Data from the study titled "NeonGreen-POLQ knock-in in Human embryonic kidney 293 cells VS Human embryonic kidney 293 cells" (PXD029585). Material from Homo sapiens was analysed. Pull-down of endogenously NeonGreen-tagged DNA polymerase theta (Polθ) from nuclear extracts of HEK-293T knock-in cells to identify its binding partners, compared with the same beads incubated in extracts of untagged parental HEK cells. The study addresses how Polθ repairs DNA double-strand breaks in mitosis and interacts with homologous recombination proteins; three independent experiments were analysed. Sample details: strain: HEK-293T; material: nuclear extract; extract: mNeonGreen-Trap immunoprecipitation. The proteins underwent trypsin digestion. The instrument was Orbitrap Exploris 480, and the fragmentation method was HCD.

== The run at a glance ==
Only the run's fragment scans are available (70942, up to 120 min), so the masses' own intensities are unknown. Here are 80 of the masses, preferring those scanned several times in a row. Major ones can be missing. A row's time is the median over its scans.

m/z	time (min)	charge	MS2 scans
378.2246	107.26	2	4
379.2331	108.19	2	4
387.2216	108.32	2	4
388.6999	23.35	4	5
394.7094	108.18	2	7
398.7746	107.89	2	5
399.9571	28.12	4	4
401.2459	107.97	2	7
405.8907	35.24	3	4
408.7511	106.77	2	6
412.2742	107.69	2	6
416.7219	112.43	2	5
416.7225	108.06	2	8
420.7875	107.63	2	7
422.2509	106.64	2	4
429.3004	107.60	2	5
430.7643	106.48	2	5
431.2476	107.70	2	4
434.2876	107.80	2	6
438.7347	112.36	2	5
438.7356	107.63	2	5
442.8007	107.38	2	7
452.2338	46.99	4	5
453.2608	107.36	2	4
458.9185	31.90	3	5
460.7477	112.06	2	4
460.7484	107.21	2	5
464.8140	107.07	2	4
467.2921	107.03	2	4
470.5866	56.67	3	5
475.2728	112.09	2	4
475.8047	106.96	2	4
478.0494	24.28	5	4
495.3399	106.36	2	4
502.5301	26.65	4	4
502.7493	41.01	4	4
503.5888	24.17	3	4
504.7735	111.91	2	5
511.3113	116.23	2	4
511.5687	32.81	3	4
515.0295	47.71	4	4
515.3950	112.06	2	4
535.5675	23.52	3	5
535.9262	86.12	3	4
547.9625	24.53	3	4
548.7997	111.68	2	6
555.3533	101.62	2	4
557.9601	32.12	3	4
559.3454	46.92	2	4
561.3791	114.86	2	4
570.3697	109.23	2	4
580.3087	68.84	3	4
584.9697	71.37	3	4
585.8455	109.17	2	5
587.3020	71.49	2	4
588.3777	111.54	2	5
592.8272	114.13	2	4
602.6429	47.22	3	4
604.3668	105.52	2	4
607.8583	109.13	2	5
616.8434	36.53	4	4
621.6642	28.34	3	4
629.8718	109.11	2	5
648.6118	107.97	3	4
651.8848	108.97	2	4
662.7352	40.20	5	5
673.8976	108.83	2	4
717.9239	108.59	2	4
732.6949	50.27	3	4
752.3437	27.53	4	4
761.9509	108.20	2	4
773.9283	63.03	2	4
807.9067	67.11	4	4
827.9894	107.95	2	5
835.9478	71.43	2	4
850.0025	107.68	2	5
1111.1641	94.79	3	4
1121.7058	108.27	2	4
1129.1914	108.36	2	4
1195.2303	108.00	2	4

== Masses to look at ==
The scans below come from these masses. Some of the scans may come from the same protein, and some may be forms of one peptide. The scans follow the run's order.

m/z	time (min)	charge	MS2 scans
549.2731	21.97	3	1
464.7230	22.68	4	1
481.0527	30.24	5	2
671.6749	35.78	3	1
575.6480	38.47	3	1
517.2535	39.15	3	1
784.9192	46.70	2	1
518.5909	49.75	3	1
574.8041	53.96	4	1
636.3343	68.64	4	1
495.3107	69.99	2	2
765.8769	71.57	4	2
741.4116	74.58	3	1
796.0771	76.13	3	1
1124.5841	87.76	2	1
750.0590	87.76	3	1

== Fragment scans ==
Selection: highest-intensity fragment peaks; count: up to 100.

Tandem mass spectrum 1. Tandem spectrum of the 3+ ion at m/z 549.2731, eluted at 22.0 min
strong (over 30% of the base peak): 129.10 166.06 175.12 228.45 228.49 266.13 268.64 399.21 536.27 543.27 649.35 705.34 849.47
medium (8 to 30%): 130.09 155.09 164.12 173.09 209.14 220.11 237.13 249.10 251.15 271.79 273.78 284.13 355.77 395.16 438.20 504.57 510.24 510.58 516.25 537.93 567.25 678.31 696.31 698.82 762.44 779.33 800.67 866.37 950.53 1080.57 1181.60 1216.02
Interpreted peaks: 175.12 [y(1)], 399.21 [y(3)], 536.27 [y(4)], 268.64 [y(4)^2+], 649.35 [y(5)], 762.44 [y(6)], 849.47 [y(7)], 950.53 [y(8)], 266.13 [b(2)], 284.13 [b(5)^2+], 249.10 [b(2)-NH3], 779.33 [b(7)-H2O], 866.37 [b(8)-H2O], 543.27 [precursor-H2O^3+], 173.09 [int AT], 251.15 [int LH]
Peptide call: HQEATETSLLHSHR (99%)
Source protein: Serine/threonine-protein kinase haspin (HASPIN, Q8TF76)

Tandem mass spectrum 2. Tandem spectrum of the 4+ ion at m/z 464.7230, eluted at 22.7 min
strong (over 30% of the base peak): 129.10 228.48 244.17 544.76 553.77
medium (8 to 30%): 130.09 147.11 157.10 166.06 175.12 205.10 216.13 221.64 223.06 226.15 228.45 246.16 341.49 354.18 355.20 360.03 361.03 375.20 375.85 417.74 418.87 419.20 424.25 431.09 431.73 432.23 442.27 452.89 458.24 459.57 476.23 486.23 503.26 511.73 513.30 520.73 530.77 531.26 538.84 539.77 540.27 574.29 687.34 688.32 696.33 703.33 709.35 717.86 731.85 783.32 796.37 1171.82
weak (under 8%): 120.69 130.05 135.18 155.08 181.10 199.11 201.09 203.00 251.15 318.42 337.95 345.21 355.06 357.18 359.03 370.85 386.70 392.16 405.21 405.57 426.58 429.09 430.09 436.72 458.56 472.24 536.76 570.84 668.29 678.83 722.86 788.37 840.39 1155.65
Interpreted peaks: 175.12 [y(1)], 246.16 [y(2)], 375.20 [y(3)], 503.26 [y(4)], 574.29 [y(5)], 703.33 [y(6)], 205.10 [b(3)^2+], 783.32 [b(6)], 392.16 [b(6)^2+], 520.73 [b(8)^2+], 357.18 [y(3)-H2O], 486.23 [y(4)-NH3], 511.73 [b(8)-H2O^2+]
Peptide call: HRDMNEKELEAQEAR (99%)
Source protein: RNA polymerase II-associated factor 1 homolog (PAF1, Q8N7H5)

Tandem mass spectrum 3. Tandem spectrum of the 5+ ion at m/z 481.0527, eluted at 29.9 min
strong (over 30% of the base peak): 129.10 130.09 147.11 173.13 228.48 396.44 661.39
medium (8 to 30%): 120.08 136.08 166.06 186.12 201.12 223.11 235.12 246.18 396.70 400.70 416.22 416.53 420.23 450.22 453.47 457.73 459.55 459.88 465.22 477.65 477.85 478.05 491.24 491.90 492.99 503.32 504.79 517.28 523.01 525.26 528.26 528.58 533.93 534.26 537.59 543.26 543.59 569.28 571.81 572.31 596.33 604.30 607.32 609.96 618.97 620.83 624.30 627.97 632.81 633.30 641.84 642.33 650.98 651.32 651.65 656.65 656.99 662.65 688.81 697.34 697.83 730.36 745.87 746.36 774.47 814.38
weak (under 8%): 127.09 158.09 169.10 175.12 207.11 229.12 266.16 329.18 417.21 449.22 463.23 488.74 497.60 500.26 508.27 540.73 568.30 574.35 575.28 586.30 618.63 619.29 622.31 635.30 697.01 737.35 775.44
Interpreted peaks: 147.11 [y(1)], 246.18 [y(2)], 503.32 [y(5)], 574.35 [y(6)], 661.39 [y(7)], 774.47 [y(8)], 504.79 [y(10)^2+], 618.63 [y(17)^3+], 186.12 [b(2)], 632.81 [b(11)^2+], 697.34 [b(12)^2+], 465.22 [b(12)^3+], 745.87 [b(13)^2+], 814.38 [b(14)^2+], 543.26 [b(14)^3+], 609.96 [b(16)^3+], 662.65 [b(18)^3+], 129.10 [y(1)-H2O], 130.09 [y(1)-NH3], 169.10 [b(2)-NH3], 266.16 [b(5)-NH3^2+], 624.30 [b(11)-NH3^2+], 688.81 [b(12)-NH3^2+], 737.35 [b(13)-NH3^2+], 477.65 [precursor-NH3^5+], 329.18 [int ASVA], 420.23 [int GKPH], 477.85 [precursor-NH3^5+ 13C], 478.05 [precursor-NH3^5+ 13C2]
Peptide call: KGKPHGSRWDDEPHISASVAVK (99%)
Source protein: Zinc finger protein 638 (ZNF638, Q14966)

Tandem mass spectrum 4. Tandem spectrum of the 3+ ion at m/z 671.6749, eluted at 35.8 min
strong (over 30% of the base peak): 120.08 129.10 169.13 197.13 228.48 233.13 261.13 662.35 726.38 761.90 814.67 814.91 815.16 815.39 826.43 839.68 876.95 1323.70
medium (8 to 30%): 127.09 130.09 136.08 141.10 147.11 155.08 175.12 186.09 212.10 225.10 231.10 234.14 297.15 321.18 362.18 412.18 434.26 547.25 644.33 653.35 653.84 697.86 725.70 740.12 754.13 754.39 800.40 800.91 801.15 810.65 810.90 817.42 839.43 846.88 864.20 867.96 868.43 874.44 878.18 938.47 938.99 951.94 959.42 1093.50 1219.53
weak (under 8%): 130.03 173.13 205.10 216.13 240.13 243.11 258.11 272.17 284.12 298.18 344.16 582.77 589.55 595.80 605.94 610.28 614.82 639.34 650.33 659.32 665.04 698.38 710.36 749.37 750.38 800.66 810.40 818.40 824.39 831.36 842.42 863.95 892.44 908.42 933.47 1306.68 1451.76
Interpreted peaks: 147.11 [y(1)], 234.14 [y(2)], 321.18 [y(3)], 434.26 [y(4)], 1323.70 [y(11)], 662.35 [y(11)^2+], 697.86 [y(12)^2+], 1451.76 [y(13)], 726.38 [y(13)^2+], 761.90 [y(14)^2+], 826.43 [y(15)^2+], 876.95 [y(16)^2+], 261.13 [b(2)], 362.18 [b(3)], 129.10 [y(1)-H2O], 130.09 [y(1)-NH3], 216.13 [y(2)-H2O], 839.43 [y(7)-NH3], 1306.68 [y(11)-NH3], 653.35 [y(11)-H2O^2+], 653.84 [y(11)-NH3^2+], 817.42 [y(15)-H2O^2+], 867.96 [y(16)-H2O^2+], 868.43 [y(16)-NH3^2+], 197.13 [b(2)-CH4SO], 298.18 [b(3)-CH4SO], 344.16 [b(3)-H2O], 233.13 [a(2)], 258.11 [int EAG], 297.15 [int AGAP]
Peptide call: M[Oxidation]LTEAGAPELQRHELSSK (99%)
Source protein: ATP-dependent RNA helicase DDX51 (DDX51, Q8N8A6)

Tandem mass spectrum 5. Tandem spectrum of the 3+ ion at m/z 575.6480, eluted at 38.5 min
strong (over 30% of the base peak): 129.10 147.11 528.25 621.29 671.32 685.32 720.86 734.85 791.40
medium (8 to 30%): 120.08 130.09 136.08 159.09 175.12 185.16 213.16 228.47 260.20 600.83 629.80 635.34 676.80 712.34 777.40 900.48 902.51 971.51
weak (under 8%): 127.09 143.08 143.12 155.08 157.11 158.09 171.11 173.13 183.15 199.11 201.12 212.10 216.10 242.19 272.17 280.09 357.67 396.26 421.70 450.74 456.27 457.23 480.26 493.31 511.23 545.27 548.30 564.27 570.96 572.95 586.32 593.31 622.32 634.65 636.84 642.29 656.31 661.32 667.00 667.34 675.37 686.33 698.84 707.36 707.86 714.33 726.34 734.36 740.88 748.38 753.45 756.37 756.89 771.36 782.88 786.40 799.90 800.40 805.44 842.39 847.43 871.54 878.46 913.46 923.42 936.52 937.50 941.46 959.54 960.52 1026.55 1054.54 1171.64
Interpreted peaks: 175.12 [y(1)], 635.34 [y(6)], 805.44 [y(8)], 902.51 [y(9)], 959.54 [y(10)], 480.26 [y(10)^2+], 593.31 [y(12)^2+], 707.36 [y(15)^2+], 756.89 [y(16)^2+], 213.16 [b(2)], 157.11 [y(1)-H2O], 158.09 [y(1)-NH3], 698.84 [y(15)-NH3^2+], 748.38 [y(16)-NH3^2+], 185.16 [a(2)], 707.86 [y(15)^2+ 13C]
Peptide call: LVVGNGPEGPGLSSTGKR (90%)
Source protein: Serine/threonine-protein kinase haspin (HASPIN, Q8TF76)

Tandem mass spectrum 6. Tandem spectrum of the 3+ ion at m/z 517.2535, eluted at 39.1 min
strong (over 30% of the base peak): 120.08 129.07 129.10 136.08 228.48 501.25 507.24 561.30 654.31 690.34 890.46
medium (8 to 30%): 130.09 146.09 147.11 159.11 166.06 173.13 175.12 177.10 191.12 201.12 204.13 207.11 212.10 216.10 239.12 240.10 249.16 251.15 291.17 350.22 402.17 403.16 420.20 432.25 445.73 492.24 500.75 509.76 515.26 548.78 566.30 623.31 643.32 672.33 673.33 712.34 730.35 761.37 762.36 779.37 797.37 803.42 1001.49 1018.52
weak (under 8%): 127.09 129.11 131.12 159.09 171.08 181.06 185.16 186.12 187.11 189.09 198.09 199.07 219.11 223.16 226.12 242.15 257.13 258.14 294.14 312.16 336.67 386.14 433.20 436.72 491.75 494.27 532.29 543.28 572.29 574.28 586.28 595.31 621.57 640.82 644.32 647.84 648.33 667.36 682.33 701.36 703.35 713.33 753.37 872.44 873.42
Interpreted peaks: 147.11 [y(1)], 204.13 [y(2)], 291.17 [y(3)], 507.24 [y(5)], 654.31 [y(6)], 753.37 [y(7)], 251.15 [b(2)], 350.22 [b(3)], 494.27 [b(5)], 623.31 [b(6)], 312.16 [b(6)^2+], 797.37 [b(8)], 129.10 [y(1)-H2O], 130.09 [y(1)-NH3], 186.12 [y(2)-H2O], 187.11 [y(2)-NH3], 779.37 [b(8)-H2O], 223.16 [a(2)], 120.08 [Imm-F]
Peptide call: LHVSGESSVFSESGK (99%)
Source protein: Zinc finger protein 552 (ZNF552, Q9H707) (or a close relative)
Likely co-fragmented peptide: QQYLQSIEEREK (3+, m/z 517.60): 257.13 [b(2)], 432.25 [y(3)], 561.30 [y(4)], 690.34 [y(5)], 803.42 [y(6)], 890.46 [y(7)], 1018.52 [y(8)]

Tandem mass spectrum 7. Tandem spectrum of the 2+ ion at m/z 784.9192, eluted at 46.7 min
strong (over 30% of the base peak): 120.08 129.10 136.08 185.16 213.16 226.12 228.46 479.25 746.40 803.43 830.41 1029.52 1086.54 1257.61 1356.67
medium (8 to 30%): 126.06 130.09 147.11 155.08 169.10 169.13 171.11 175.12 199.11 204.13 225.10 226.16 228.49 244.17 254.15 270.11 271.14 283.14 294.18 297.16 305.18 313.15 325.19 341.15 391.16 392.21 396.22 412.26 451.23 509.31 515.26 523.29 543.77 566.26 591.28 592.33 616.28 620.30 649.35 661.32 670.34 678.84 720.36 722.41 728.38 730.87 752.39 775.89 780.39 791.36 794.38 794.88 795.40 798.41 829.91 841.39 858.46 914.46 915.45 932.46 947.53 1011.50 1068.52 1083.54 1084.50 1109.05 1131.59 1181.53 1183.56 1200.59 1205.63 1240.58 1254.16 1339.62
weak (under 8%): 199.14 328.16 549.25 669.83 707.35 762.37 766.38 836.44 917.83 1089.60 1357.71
Compared with scan 5, this peptide measures about 156.10 Da lighter. The peaks in common include that scan's b(2). Moved by the same mass, divided by the ion's charge: that scan's y(6) to 479.25 (y(5) here), y(8) to 649.35 (y(7) here), y(9) to 746.40 (y(8) here), y(10) to 803.43 (y(9) here), y(12)^2+ to 515.26 (y(11)^2+ here).
Interpreted peaks: 147.11 [y(1)], 204.13 [y(2)], 305.18 [y(3)], 392.21 [y(4)], 479.25 [y(5)], 592.33 [y(6)], 649.35 [y(7)], 746.40 [y(8)], 803.43 [y(9)], 932.46 [y(10)], 1029.52 [y(11)], 515.26 [y(11)^2+], 1086.54 [y(12)], 543.77 [y(12)^2+], 1200.59 [y(13)], 1257.61 [y(14)], 1356.67 [y(15)], 678.84 [y(15)^2+], 728.38 [y(16)^2+], 213.16 [b(2)], 129.10 [y(1)-H2O], 130.09 [y(1)-NH3], 914.46 [y(10)-H2O], 1011.50 [y(11)-H2O], 1068.52 [y(12)-H2O], 1183.56 [y(13)-NH3], 1240.58 [y(14)-NH3], 620.30 [y(14)-H2O^2+], 669.83 [y(15)-H2O^2+], 523.29 [b(6)-NH3], 185.16 [a(2)], 155.08 [int GP], 171.11 [int GL], 199.14 [int VV], 325.19 [int GPGL], 328.16 [int VGNG], 341.15 [int GPEG]
Peptide call: LVVGNGPEGPGLSSTGK (99%)
Source protein: Serine/threonine-protein kinase haspin (HASPIN, Q8TF76)

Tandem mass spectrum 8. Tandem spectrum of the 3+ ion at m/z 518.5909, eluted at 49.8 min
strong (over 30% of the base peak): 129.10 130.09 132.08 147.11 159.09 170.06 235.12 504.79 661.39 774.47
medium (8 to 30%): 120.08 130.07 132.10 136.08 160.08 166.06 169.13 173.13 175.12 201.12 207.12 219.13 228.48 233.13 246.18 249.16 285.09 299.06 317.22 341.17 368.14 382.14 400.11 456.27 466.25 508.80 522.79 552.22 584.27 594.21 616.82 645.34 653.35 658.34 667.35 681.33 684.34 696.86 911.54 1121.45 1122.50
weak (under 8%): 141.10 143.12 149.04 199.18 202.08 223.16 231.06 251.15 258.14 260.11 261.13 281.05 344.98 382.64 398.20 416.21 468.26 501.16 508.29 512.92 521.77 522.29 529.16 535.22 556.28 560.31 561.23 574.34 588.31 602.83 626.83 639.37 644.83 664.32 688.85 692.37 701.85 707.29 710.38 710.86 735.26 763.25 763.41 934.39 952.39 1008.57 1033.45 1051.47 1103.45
Compared with scan 3, this peptide measures about 847.48 Da lighter. Recurring here: that scan's y(1), y(2), y(7), y(8) and y(10)^2+.
Interpreted peaks: 147.11 [y(1)], 246.18 [y(2)], 317.22 [y(3)], 661.39 [y(7)], 774.47 [y(8)], 911.54 [y(9)], 456.27 [y(9)^2+], 1008.57 [y(10)], 504.79 [y(10)^2+], 626.83 [y(12)^2+], 684.34 [y(13)^2+], 129.10 [y(1)-H2O], 130.09 [y(1)-NH3], 560.31 [y(11)-H2O^2+], 512.92 [precursor-NH3^3+], 258.14 [int ASV], 159.09 [Imm-W]
Peptide call: WDDEPHISASVAVK (99%)
Source protein: Zinc finger protein 638 (ZNF638, Q14966)

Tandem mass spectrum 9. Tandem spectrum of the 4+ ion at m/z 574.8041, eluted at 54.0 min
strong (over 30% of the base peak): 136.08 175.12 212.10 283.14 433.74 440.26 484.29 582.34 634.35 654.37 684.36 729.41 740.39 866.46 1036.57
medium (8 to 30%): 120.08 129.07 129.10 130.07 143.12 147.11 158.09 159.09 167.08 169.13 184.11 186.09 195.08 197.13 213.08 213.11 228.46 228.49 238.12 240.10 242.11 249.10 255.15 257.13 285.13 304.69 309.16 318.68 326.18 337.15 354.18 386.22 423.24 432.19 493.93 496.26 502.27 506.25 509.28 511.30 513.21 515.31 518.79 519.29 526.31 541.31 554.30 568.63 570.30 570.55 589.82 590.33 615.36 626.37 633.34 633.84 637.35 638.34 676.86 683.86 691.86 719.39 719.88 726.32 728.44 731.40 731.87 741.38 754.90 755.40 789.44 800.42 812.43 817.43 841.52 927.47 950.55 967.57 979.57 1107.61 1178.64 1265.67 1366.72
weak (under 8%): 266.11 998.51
Interpreted peaks: 175.12 [y(1)], 515.31 [y(4)], 967.57 [y(8)], 484.29 [y(8)^2+], 541.31 [y(9)^2+], 634.35 [y(10)^2+], 423.24 [y(10)^3+], 691.86 [y(11)^2+], 740.39 [y(12)^2+], 493.93 [y(12)^3+], 526.31 [b(4)], 654.37 [b(5)], 817.43 [b(6)], 158.09 [y(1)-NH3], 950.55 [y(8)-NH3], 731.87 [y(12)-NH3^2+], 509.28 [b(4)-NH3], 255.15 [b(4)-NH3^2+], 637.35 [b(5)-NH3], 318.68 [b(5)-H2O^2+], 800.42 [b(6)-NH3], 506.25 [b(8)-H2O^2+], 626.37 [a(5)], 789.44 [a(6)], 570.30 [precursor-H2O^4+], 570.55 [precursor-NH3^4+], 513.21 [int PDWN], 136.08 [Imm-Y], 159.09 [Imm-W]
Peptide call: QLRQQYPDWNPEILPSRR (99%)
Source protein: Zinc finger protein 638 (ZNF638, Q14966)

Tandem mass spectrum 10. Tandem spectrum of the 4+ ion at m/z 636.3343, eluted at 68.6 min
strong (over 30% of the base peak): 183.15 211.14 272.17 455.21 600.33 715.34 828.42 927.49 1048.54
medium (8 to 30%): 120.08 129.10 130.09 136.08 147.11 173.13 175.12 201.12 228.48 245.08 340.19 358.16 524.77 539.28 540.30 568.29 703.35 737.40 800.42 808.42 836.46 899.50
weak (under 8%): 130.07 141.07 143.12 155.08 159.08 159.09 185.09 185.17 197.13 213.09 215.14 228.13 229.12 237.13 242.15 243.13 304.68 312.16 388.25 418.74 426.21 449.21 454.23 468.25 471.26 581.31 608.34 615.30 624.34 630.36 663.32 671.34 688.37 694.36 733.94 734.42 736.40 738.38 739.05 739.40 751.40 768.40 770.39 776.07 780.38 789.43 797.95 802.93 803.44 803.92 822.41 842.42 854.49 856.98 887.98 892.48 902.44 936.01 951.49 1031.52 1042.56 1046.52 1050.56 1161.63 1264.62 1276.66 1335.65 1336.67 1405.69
Interpreted peaks: 147.11 [y(1)], 388.25 [y(3)], 600.33 [y(5)], 737.40 [y(6)], 836.46 [y(7)], 418.74 [y(7)^2+], 951.49 [y(8)], 1048.54 [y(9)], 524.77 [y(9)^2+], 1161.63 [y(10)], 581.31 [y(10)^2+], 1276.66 [y(11)], 1405.69 [y(12)], 703.35 [y(12)^2+], 808.42 [y(14)^2+], 539.28 [y(14)^3+], 471.26 [b(4)], 715.34 [b(6)], 828.42 [b(7)], 927.49 [b(8)], 129.10 [y(1)-H2O], 130.09 [y(1)-NH3], 1031.52 [y(9)-NH3], 899.50 [a(8)], 312.16 [int PDV], 340.19 [int PIE], 358.16 [int EDL], 449.21 [int PDVH], 455.21 [int PIED], 568.29 [int PIEDI]
Peptide call: RNVTEDLVPIEDIPDVHPDLQK (99%)
Source protein: ATP-dependent RNA helicase DDX51 (DDX51, Q8N8A6)

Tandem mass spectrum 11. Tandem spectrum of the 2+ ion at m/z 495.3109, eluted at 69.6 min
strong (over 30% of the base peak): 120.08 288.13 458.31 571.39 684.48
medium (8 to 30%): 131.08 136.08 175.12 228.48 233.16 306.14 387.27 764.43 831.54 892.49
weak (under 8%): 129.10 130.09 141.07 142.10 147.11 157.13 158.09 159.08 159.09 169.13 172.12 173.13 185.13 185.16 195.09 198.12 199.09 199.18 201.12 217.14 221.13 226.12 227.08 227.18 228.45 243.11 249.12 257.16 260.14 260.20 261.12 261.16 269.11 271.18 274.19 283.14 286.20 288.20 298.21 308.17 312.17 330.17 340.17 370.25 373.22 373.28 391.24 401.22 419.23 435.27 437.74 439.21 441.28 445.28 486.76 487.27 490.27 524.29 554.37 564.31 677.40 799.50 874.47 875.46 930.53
Interpreted peaks: 175.12 [y(1)], 274.19 [y(2)], 387.27 [y(3)], 458.31 [y(4)], 571.39 [y(5)], 286.20 [y(5)^2+], 419.23 [b(4)], 158.09 [y(1)-NH3], 257.16 [y(2)-NH3], 370.25 [y(3)-NH3], 441.28 [y(4)-NH3], 554.37 [y(5)-NH3], 401.22 [b(4)-H2O], 391.24 [a(4)], 157.13 [int AL-CO], 185.13 [int AL], 221.13 [int FT-CO], 249.12 [int FT], 298.21 [int LAL], 120.08 [Imm-F]
Peptide call: VFTALALVR (99%)
Source protein: ATP-binding cassette sub-family C member 10 (ABCC10, Q5T3U5)

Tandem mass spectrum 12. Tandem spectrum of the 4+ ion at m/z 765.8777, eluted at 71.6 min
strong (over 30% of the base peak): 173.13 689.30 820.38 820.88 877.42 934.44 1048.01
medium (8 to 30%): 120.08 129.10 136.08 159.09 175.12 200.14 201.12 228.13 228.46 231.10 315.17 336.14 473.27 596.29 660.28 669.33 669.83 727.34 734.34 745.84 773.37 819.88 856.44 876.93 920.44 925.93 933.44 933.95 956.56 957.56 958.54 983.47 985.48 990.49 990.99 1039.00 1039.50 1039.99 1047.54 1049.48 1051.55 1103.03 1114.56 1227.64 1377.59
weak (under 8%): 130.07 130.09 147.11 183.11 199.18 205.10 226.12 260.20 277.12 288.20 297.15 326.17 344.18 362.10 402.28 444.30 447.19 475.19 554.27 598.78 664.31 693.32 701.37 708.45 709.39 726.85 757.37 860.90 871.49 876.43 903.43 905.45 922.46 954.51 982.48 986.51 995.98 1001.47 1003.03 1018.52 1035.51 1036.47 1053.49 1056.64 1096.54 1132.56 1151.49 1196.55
Interpreted peaks: 147.11 [y(1)], 402.28 [y(3)], 876.43 [y(7)], 1036.47 [y(9)], 1151.49 [y(10)], 1377.59 [y(12)], 689.30 [y(12)^2+], 745.84 [y(13)^2+], 1001.47 [b(9)], 1114.56 [b(10)], 1227.64 [b(11)], 129.10 [y(1)-H2O], 130.09 [y(1)-NH3], 315.17 [y(5)-NH3^2+], 757.37 [y(6)-H2O], 983.47 [b(9)-H2O], 1096.54 [b(10)-H2O], 136.08 [Imm-Y]
Peptide call: EQSLHYGSVLLITELPEDGCTEEDVRK (90%)
Source protein: Zinc finger protein 638 (ZNF638, Q14966)

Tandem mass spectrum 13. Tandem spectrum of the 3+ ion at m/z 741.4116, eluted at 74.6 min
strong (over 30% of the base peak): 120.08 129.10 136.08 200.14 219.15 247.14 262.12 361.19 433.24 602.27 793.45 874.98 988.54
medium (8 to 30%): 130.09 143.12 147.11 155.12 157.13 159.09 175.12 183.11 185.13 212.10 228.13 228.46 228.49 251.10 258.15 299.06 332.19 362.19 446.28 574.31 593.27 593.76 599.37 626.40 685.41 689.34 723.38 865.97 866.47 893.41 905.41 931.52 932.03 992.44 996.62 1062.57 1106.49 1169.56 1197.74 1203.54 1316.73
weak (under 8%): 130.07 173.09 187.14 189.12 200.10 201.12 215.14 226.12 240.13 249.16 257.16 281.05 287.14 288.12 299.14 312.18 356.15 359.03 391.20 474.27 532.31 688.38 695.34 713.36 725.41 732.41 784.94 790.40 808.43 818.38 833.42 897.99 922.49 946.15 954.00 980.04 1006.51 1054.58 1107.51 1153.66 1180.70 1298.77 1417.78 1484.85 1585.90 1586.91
Interpreted peaks: 147.11 [y(1)], 332.19 [y(3)], 433.24 [y(4)], 532.31 [y(5)], 1197.74 [y(11)], 599.37 [y(11)^2+], 1298.77 [y(12)], 685.41 [y(13)^2+], 1484.85 [y(14)], 1585.90 [y(15)], 793.45 [y(15)^2+], 874.98 [y(16)^2+], 931.52 [y(17)^2+], 988.54 [y(18)^2+], 247.14 [b(2)], 361.19 [b(3)], 474.27 [b(4)], 129.10 [y(1)-H2O], 130.09 [y(1)-NH3], 257.16 [y(2)-H2O], 258.15 [y(2)-NH3], 1180.70 [y(11)-NH3], 784.94 [y(15)-NH3^2+], 865.97 [y(16)-H2O^2+], 866.47 [y(16)-NH3^2+], 980.04 [y(18)-NH3^2+], 219.15 [a(2)], 173.09 [int AT], 183.11 [int SL-H2O], 200.14 [int NI-CO], 201.12 [int SL], 228.13 [int NI], 262.12 [int FN], 287.14 [int TGQ], 288.12 [int TDA], 391.20 [int NIY], 120.08 [Imm-F], 136.08 [Imm-Y], 932.03 [y(17)^2+ 13C], 1586.91 [y(15) 13C]
Peptide call: VFNIYTDATPLRVSLVTGQK (99%)
Source protein: ATP-dependent RNA helicase DDX51 (DDX51, Q8N8A6)

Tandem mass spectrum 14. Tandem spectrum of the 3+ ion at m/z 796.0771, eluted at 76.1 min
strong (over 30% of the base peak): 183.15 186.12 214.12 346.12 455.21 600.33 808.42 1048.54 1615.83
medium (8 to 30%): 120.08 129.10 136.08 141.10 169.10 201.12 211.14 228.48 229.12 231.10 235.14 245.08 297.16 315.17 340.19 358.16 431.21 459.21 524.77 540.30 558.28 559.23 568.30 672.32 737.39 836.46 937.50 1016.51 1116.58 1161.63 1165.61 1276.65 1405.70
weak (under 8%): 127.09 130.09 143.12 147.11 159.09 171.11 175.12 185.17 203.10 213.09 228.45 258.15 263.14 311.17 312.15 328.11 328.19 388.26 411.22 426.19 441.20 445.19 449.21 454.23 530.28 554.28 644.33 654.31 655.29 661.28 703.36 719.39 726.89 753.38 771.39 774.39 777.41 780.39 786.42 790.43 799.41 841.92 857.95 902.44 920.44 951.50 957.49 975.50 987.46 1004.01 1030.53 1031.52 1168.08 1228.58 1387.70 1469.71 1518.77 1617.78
Compared with scan 10, this peptide measures about 156.10 Da lighter. Shared peaks include that scan's y(8), y(9), y(9)^2+, y(10), y(11), y(12), y(12)^2+ and y(14)^2+. Shifted by that mass: that scan's b(4) to 315.17 (b(3) here), b(6) to 559.23 (b(5) here), b(7) to 672.32 (b(6) here), b(8) to 771.39 (b(7) here).
Interpreted peaks: 147.11 [y(1)], 388.26 [y(3)], 600.33 [y(5)], 737.39 [y(6)], 836.46 [y(7)], 951.50 [y(8)], 1048.54 [y(9)], 524.77 [y(9)^2+], 1161.63 [y(10)], 1276.65 [y(11)], 1405.70 [y(12)], 703.36 [y(12)^2+], 1518.77 [y(13)], 1615.83 [y(14)], 808.42 [y(14)^2+], 857.95 [y(15)^2+], 214.12 [b(2)], 315.17 [b(3)], 559.23 [b(5)], 672.32 [b(6)], 771.39 [b(7)], 129.10 [y(1)-H2O], 130.09 [y(1)-NH3], 258.15 [y(2)-NH3], 719.39 [y(6)-H2O], 1030.53 [y(9)-H2O], 1031.52 [y(9)-NH3], 799.41 [y(14)-H2O^2+], 297.16 [b(3)-H2O], 426.19 [b(4)-H2O], 654.31 [b(6)-H2O], 655.29 [b(6)-NH3], 753.38 [b(7)-H2O], 186.12 [a(2)], 644.33 [a(6)], 183.15 [int PI-CO], 201.12 [int VT], 203.10 [int TE-CO], 211.14 [int PI], 213.09 [int PD], 229.12 [int DL], 231.10 [int TE], 245.08 [int ED], 312.15 [int PDV], 328.11 [int TED-H2O], 328.19 [int DLV], 346.12 [int TED], 358.16 [int EDL], 441.20 [int DIPD], 445.19 [int VTED], 449.21 [int PDVH], 454.23 [int PDLQ], 455.21 [int PIED], 459.21 [int TEDL], 568.30 [int PIEDI]
Peptide call: NVTEDLVPIEDIPDVHPDLQK (99%)
Source protein: ATP-dependent RNA helicase DDX51 (DDX51, Q8N8A6)

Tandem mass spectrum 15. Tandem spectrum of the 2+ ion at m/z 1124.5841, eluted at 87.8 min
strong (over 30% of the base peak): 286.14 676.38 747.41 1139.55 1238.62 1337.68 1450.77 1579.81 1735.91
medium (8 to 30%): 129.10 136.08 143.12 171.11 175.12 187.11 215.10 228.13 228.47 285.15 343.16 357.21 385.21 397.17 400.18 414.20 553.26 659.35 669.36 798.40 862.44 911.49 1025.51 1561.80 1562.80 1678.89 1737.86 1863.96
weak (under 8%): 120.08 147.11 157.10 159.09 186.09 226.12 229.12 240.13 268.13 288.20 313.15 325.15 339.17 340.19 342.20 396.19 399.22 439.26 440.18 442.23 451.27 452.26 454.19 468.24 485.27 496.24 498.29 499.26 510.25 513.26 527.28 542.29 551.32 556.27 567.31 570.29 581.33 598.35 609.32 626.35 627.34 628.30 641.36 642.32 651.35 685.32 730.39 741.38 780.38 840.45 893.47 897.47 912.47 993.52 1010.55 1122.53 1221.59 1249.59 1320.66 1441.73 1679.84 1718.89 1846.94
Interpreted peaks: 175.12 [y(1)], 288.20 [y(2)], 451.27 [y(3)], 676.38 [y(5)], 747.41 [y(6)], 862.44 [y(7)], 1025.51 [y(8)], 1139.55 [y(9)], 1238.62 [y(10)], 1337.68 [y(11)], 1450.77 [y(12)], 1579.81 [y(13)], 1678.89 [y(14)], 1735.91 [y(15)], 1863.96 [y(16)], 171.11 [b(2)], 286.14 [b(3)], 385.21 [b(4)], 513.26 [b(5)], 570.29 [b(6)], 669.36 [b(7)], 798.40 [b(8)], 911.49 [b(9)], 1010.55 [b(10)], 659.35 [y(5)-NH3], 730.39 [y(6)-NH3], 1122.53 [y(9)-NH3], 1221.59 [y(10)-NH3], 1320.66 [y(11)-NH3], 1561.80 [y(13)-H2O], 1562.80 [y(13)-NH3], 1846.94 [y(16)-NH3], 268.13 [b(3)-H2O], 496.24 [b(5)-NH3], 553.26 [b(6)-NH3], 651.35 [b(7)-H2O], 780.38 [b(8)-H2O], 893.47 [b(9)-H2O], 993.52 [b(10)-NH3], 143.12 [a(2)], 357.21 [a(4)], 485.27 [a(5)], 542.29 [a(6)], 641.36 [a(7)], 129.10 [int GV-CO], 157.10 [int GV], 186.09 [int QG], 187.11 [int DV-CO], 215.10 [int DV], 226.12 [int PQ], 228.13 [int VQ], 229.12 [int ID], 285.15 [int VQG], 342.20 [int VEL], 343.16 [int DVQ], 399.22 [int GVEL], 400.18 [int DVQG], 414.20 [int QGVE], 136.08 [Imm-Y]
Peptide call: GIDVQGVELVVNYDAPQYLR (99%)
Source protein: ATP-dependent RNA helicase DDX51 (DDX51, Q8N8A6)

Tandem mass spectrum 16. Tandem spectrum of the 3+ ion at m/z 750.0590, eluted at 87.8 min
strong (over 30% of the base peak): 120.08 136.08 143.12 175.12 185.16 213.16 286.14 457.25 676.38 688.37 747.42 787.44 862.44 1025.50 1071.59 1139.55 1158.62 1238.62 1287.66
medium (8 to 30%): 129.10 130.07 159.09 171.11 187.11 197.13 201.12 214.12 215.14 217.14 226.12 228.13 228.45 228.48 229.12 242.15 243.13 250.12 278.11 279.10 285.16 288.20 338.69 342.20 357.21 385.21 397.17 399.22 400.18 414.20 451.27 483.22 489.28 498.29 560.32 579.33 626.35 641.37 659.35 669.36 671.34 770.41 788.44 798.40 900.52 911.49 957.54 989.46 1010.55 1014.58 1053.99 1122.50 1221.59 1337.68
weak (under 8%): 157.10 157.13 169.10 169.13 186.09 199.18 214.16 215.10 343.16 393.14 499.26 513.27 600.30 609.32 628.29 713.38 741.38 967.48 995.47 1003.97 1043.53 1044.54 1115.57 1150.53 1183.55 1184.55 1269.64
Same neutral mass as scan 15, at another charge and at about the same time. Recurring here: scan 15's y(3), y(5), y(6), y(7), y(8), y(9), y(10) and y(11).
Interpreted peaks: 175.12 [y(1)], 288.20 [y(2)], 451.27 [y(3)], 579.33 [y(4)], 676.38 [y(5)], 338.69 [y(5)^2+], 747.42 [y(6)], 862.44 [y(7)], 1025.50 [y(8)], 1139.55 [y(9)], 1238.62 [y(10)], 1337.68 [y(11)], 171.11 [b(2)], 286.14 [b(3)], 385.21 [b(4)], 513.27 [b(5)], 669.36 [b(7)], 798.40 [b(8)], 911.49 [b(9)], 1010.55 [b(10)], 659.35 [y(5)-NH3], 1221.59 [y(10)-NH3], 143.12 [a(2)], 357.21 [a(4)], 770.41 [a(8)], 129.10 [int GV-CO], 157.10 [int GV], 169.10 [int AP], 185.16 [int LV-CO], 186.09 [int QG], 187.11 [int DV-CO], 201.12 [int ID-CO], 213.16 [int LV], 214.12 [int VN], 215.10 [int DV], 215.14 [int EL-CO], 226.12 [int PQ], 228.13 [int VQ], 229.12 [int ID], 243.13 [int EL], 250.12 [int NY-CO], 278.11 [int NY], 279.10 [int YD], 285.16 [int VQG], 342.20 [int VEL], 343.16 [int DVQ], 393.14 [int NYD], 399.22 [int GVEL], 136.08 [Imm-Y]
Peptide call: GIDVQGVELVVNYDAPQYLR (99%)
Source protein: ATP-dependent RNA helicase DDX51 (DDX51, Q8N8A6)

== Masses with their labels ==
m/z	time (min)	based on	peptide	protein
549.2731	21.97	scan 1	HQEATETSLLHSHR	HASPIN
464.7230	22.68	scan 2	HRDMNEKELEAQEAR	PAF1
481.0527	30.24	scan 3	KGKPHGSRWDDEPHISASVAVK	ZNF638
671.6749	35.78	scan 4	M[Oxidation]LTEAGAPELQRHELSSK	DDX51
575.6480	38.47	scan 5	LVVGNGPEGPGLSSTGKR	HASPIN
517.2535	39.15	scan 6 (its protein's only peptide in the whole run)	LHVSGESSVFSESGK	ZNF552 (or a close relative) (rests on one peptide)
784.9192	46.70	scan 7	LVVGNGPEGPGLSSTGK	HASPIN
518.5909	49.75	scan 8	WDDEPHISASVAVK	ZNF638
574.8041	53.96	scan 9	QLRQQYPDWNPEILPSRR	ZNF638
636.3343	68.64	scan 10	RNVTEDLVPIEDIPDVHPDLQK	DDX51
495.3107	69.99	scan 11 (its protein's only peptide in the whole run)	VFTALALVR	ABCC10 (rests on one peptide)
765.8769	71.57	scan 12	EQSLHYGSVLLITELPEDGCTEEDVRK	ZNF638
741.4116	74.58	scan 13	VFNIYTDATPLRVSLVTGQK	DDX51
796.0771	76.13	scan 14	NVTEDLVPIEDIPDVHPDLQK	DDX51
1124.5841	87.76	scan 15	GIDVQGVELVVNYDAPQYLR	DDX51
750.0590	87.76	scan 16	GIDVQGVELVVNYDAPQYLR	DDX51

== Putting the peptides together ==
- Scans 1, 5 and 7: 3 peptides of Serine/threonine-protein kinase haspin (HASPIN, Q8TF76). These scans cover residues 275-292 and 342-355 of its 798 residues.
- Scans 3, 8, 9 and 12: 4 peptides of Zinc finger protein 638 (ZNF638, Q14966). These scans cover residues 96-117, 456-473 and 669-695 of its 1978 residues.
- Scans 4, 10, 13, 14, 15 and 16: 5 peptides of ATP-dependent RNA helicase DDX51 (DDX51, Q8N8A6). These scans cover residues 190-211, 300-319, 568-587 and 620-637 of its 666 residues.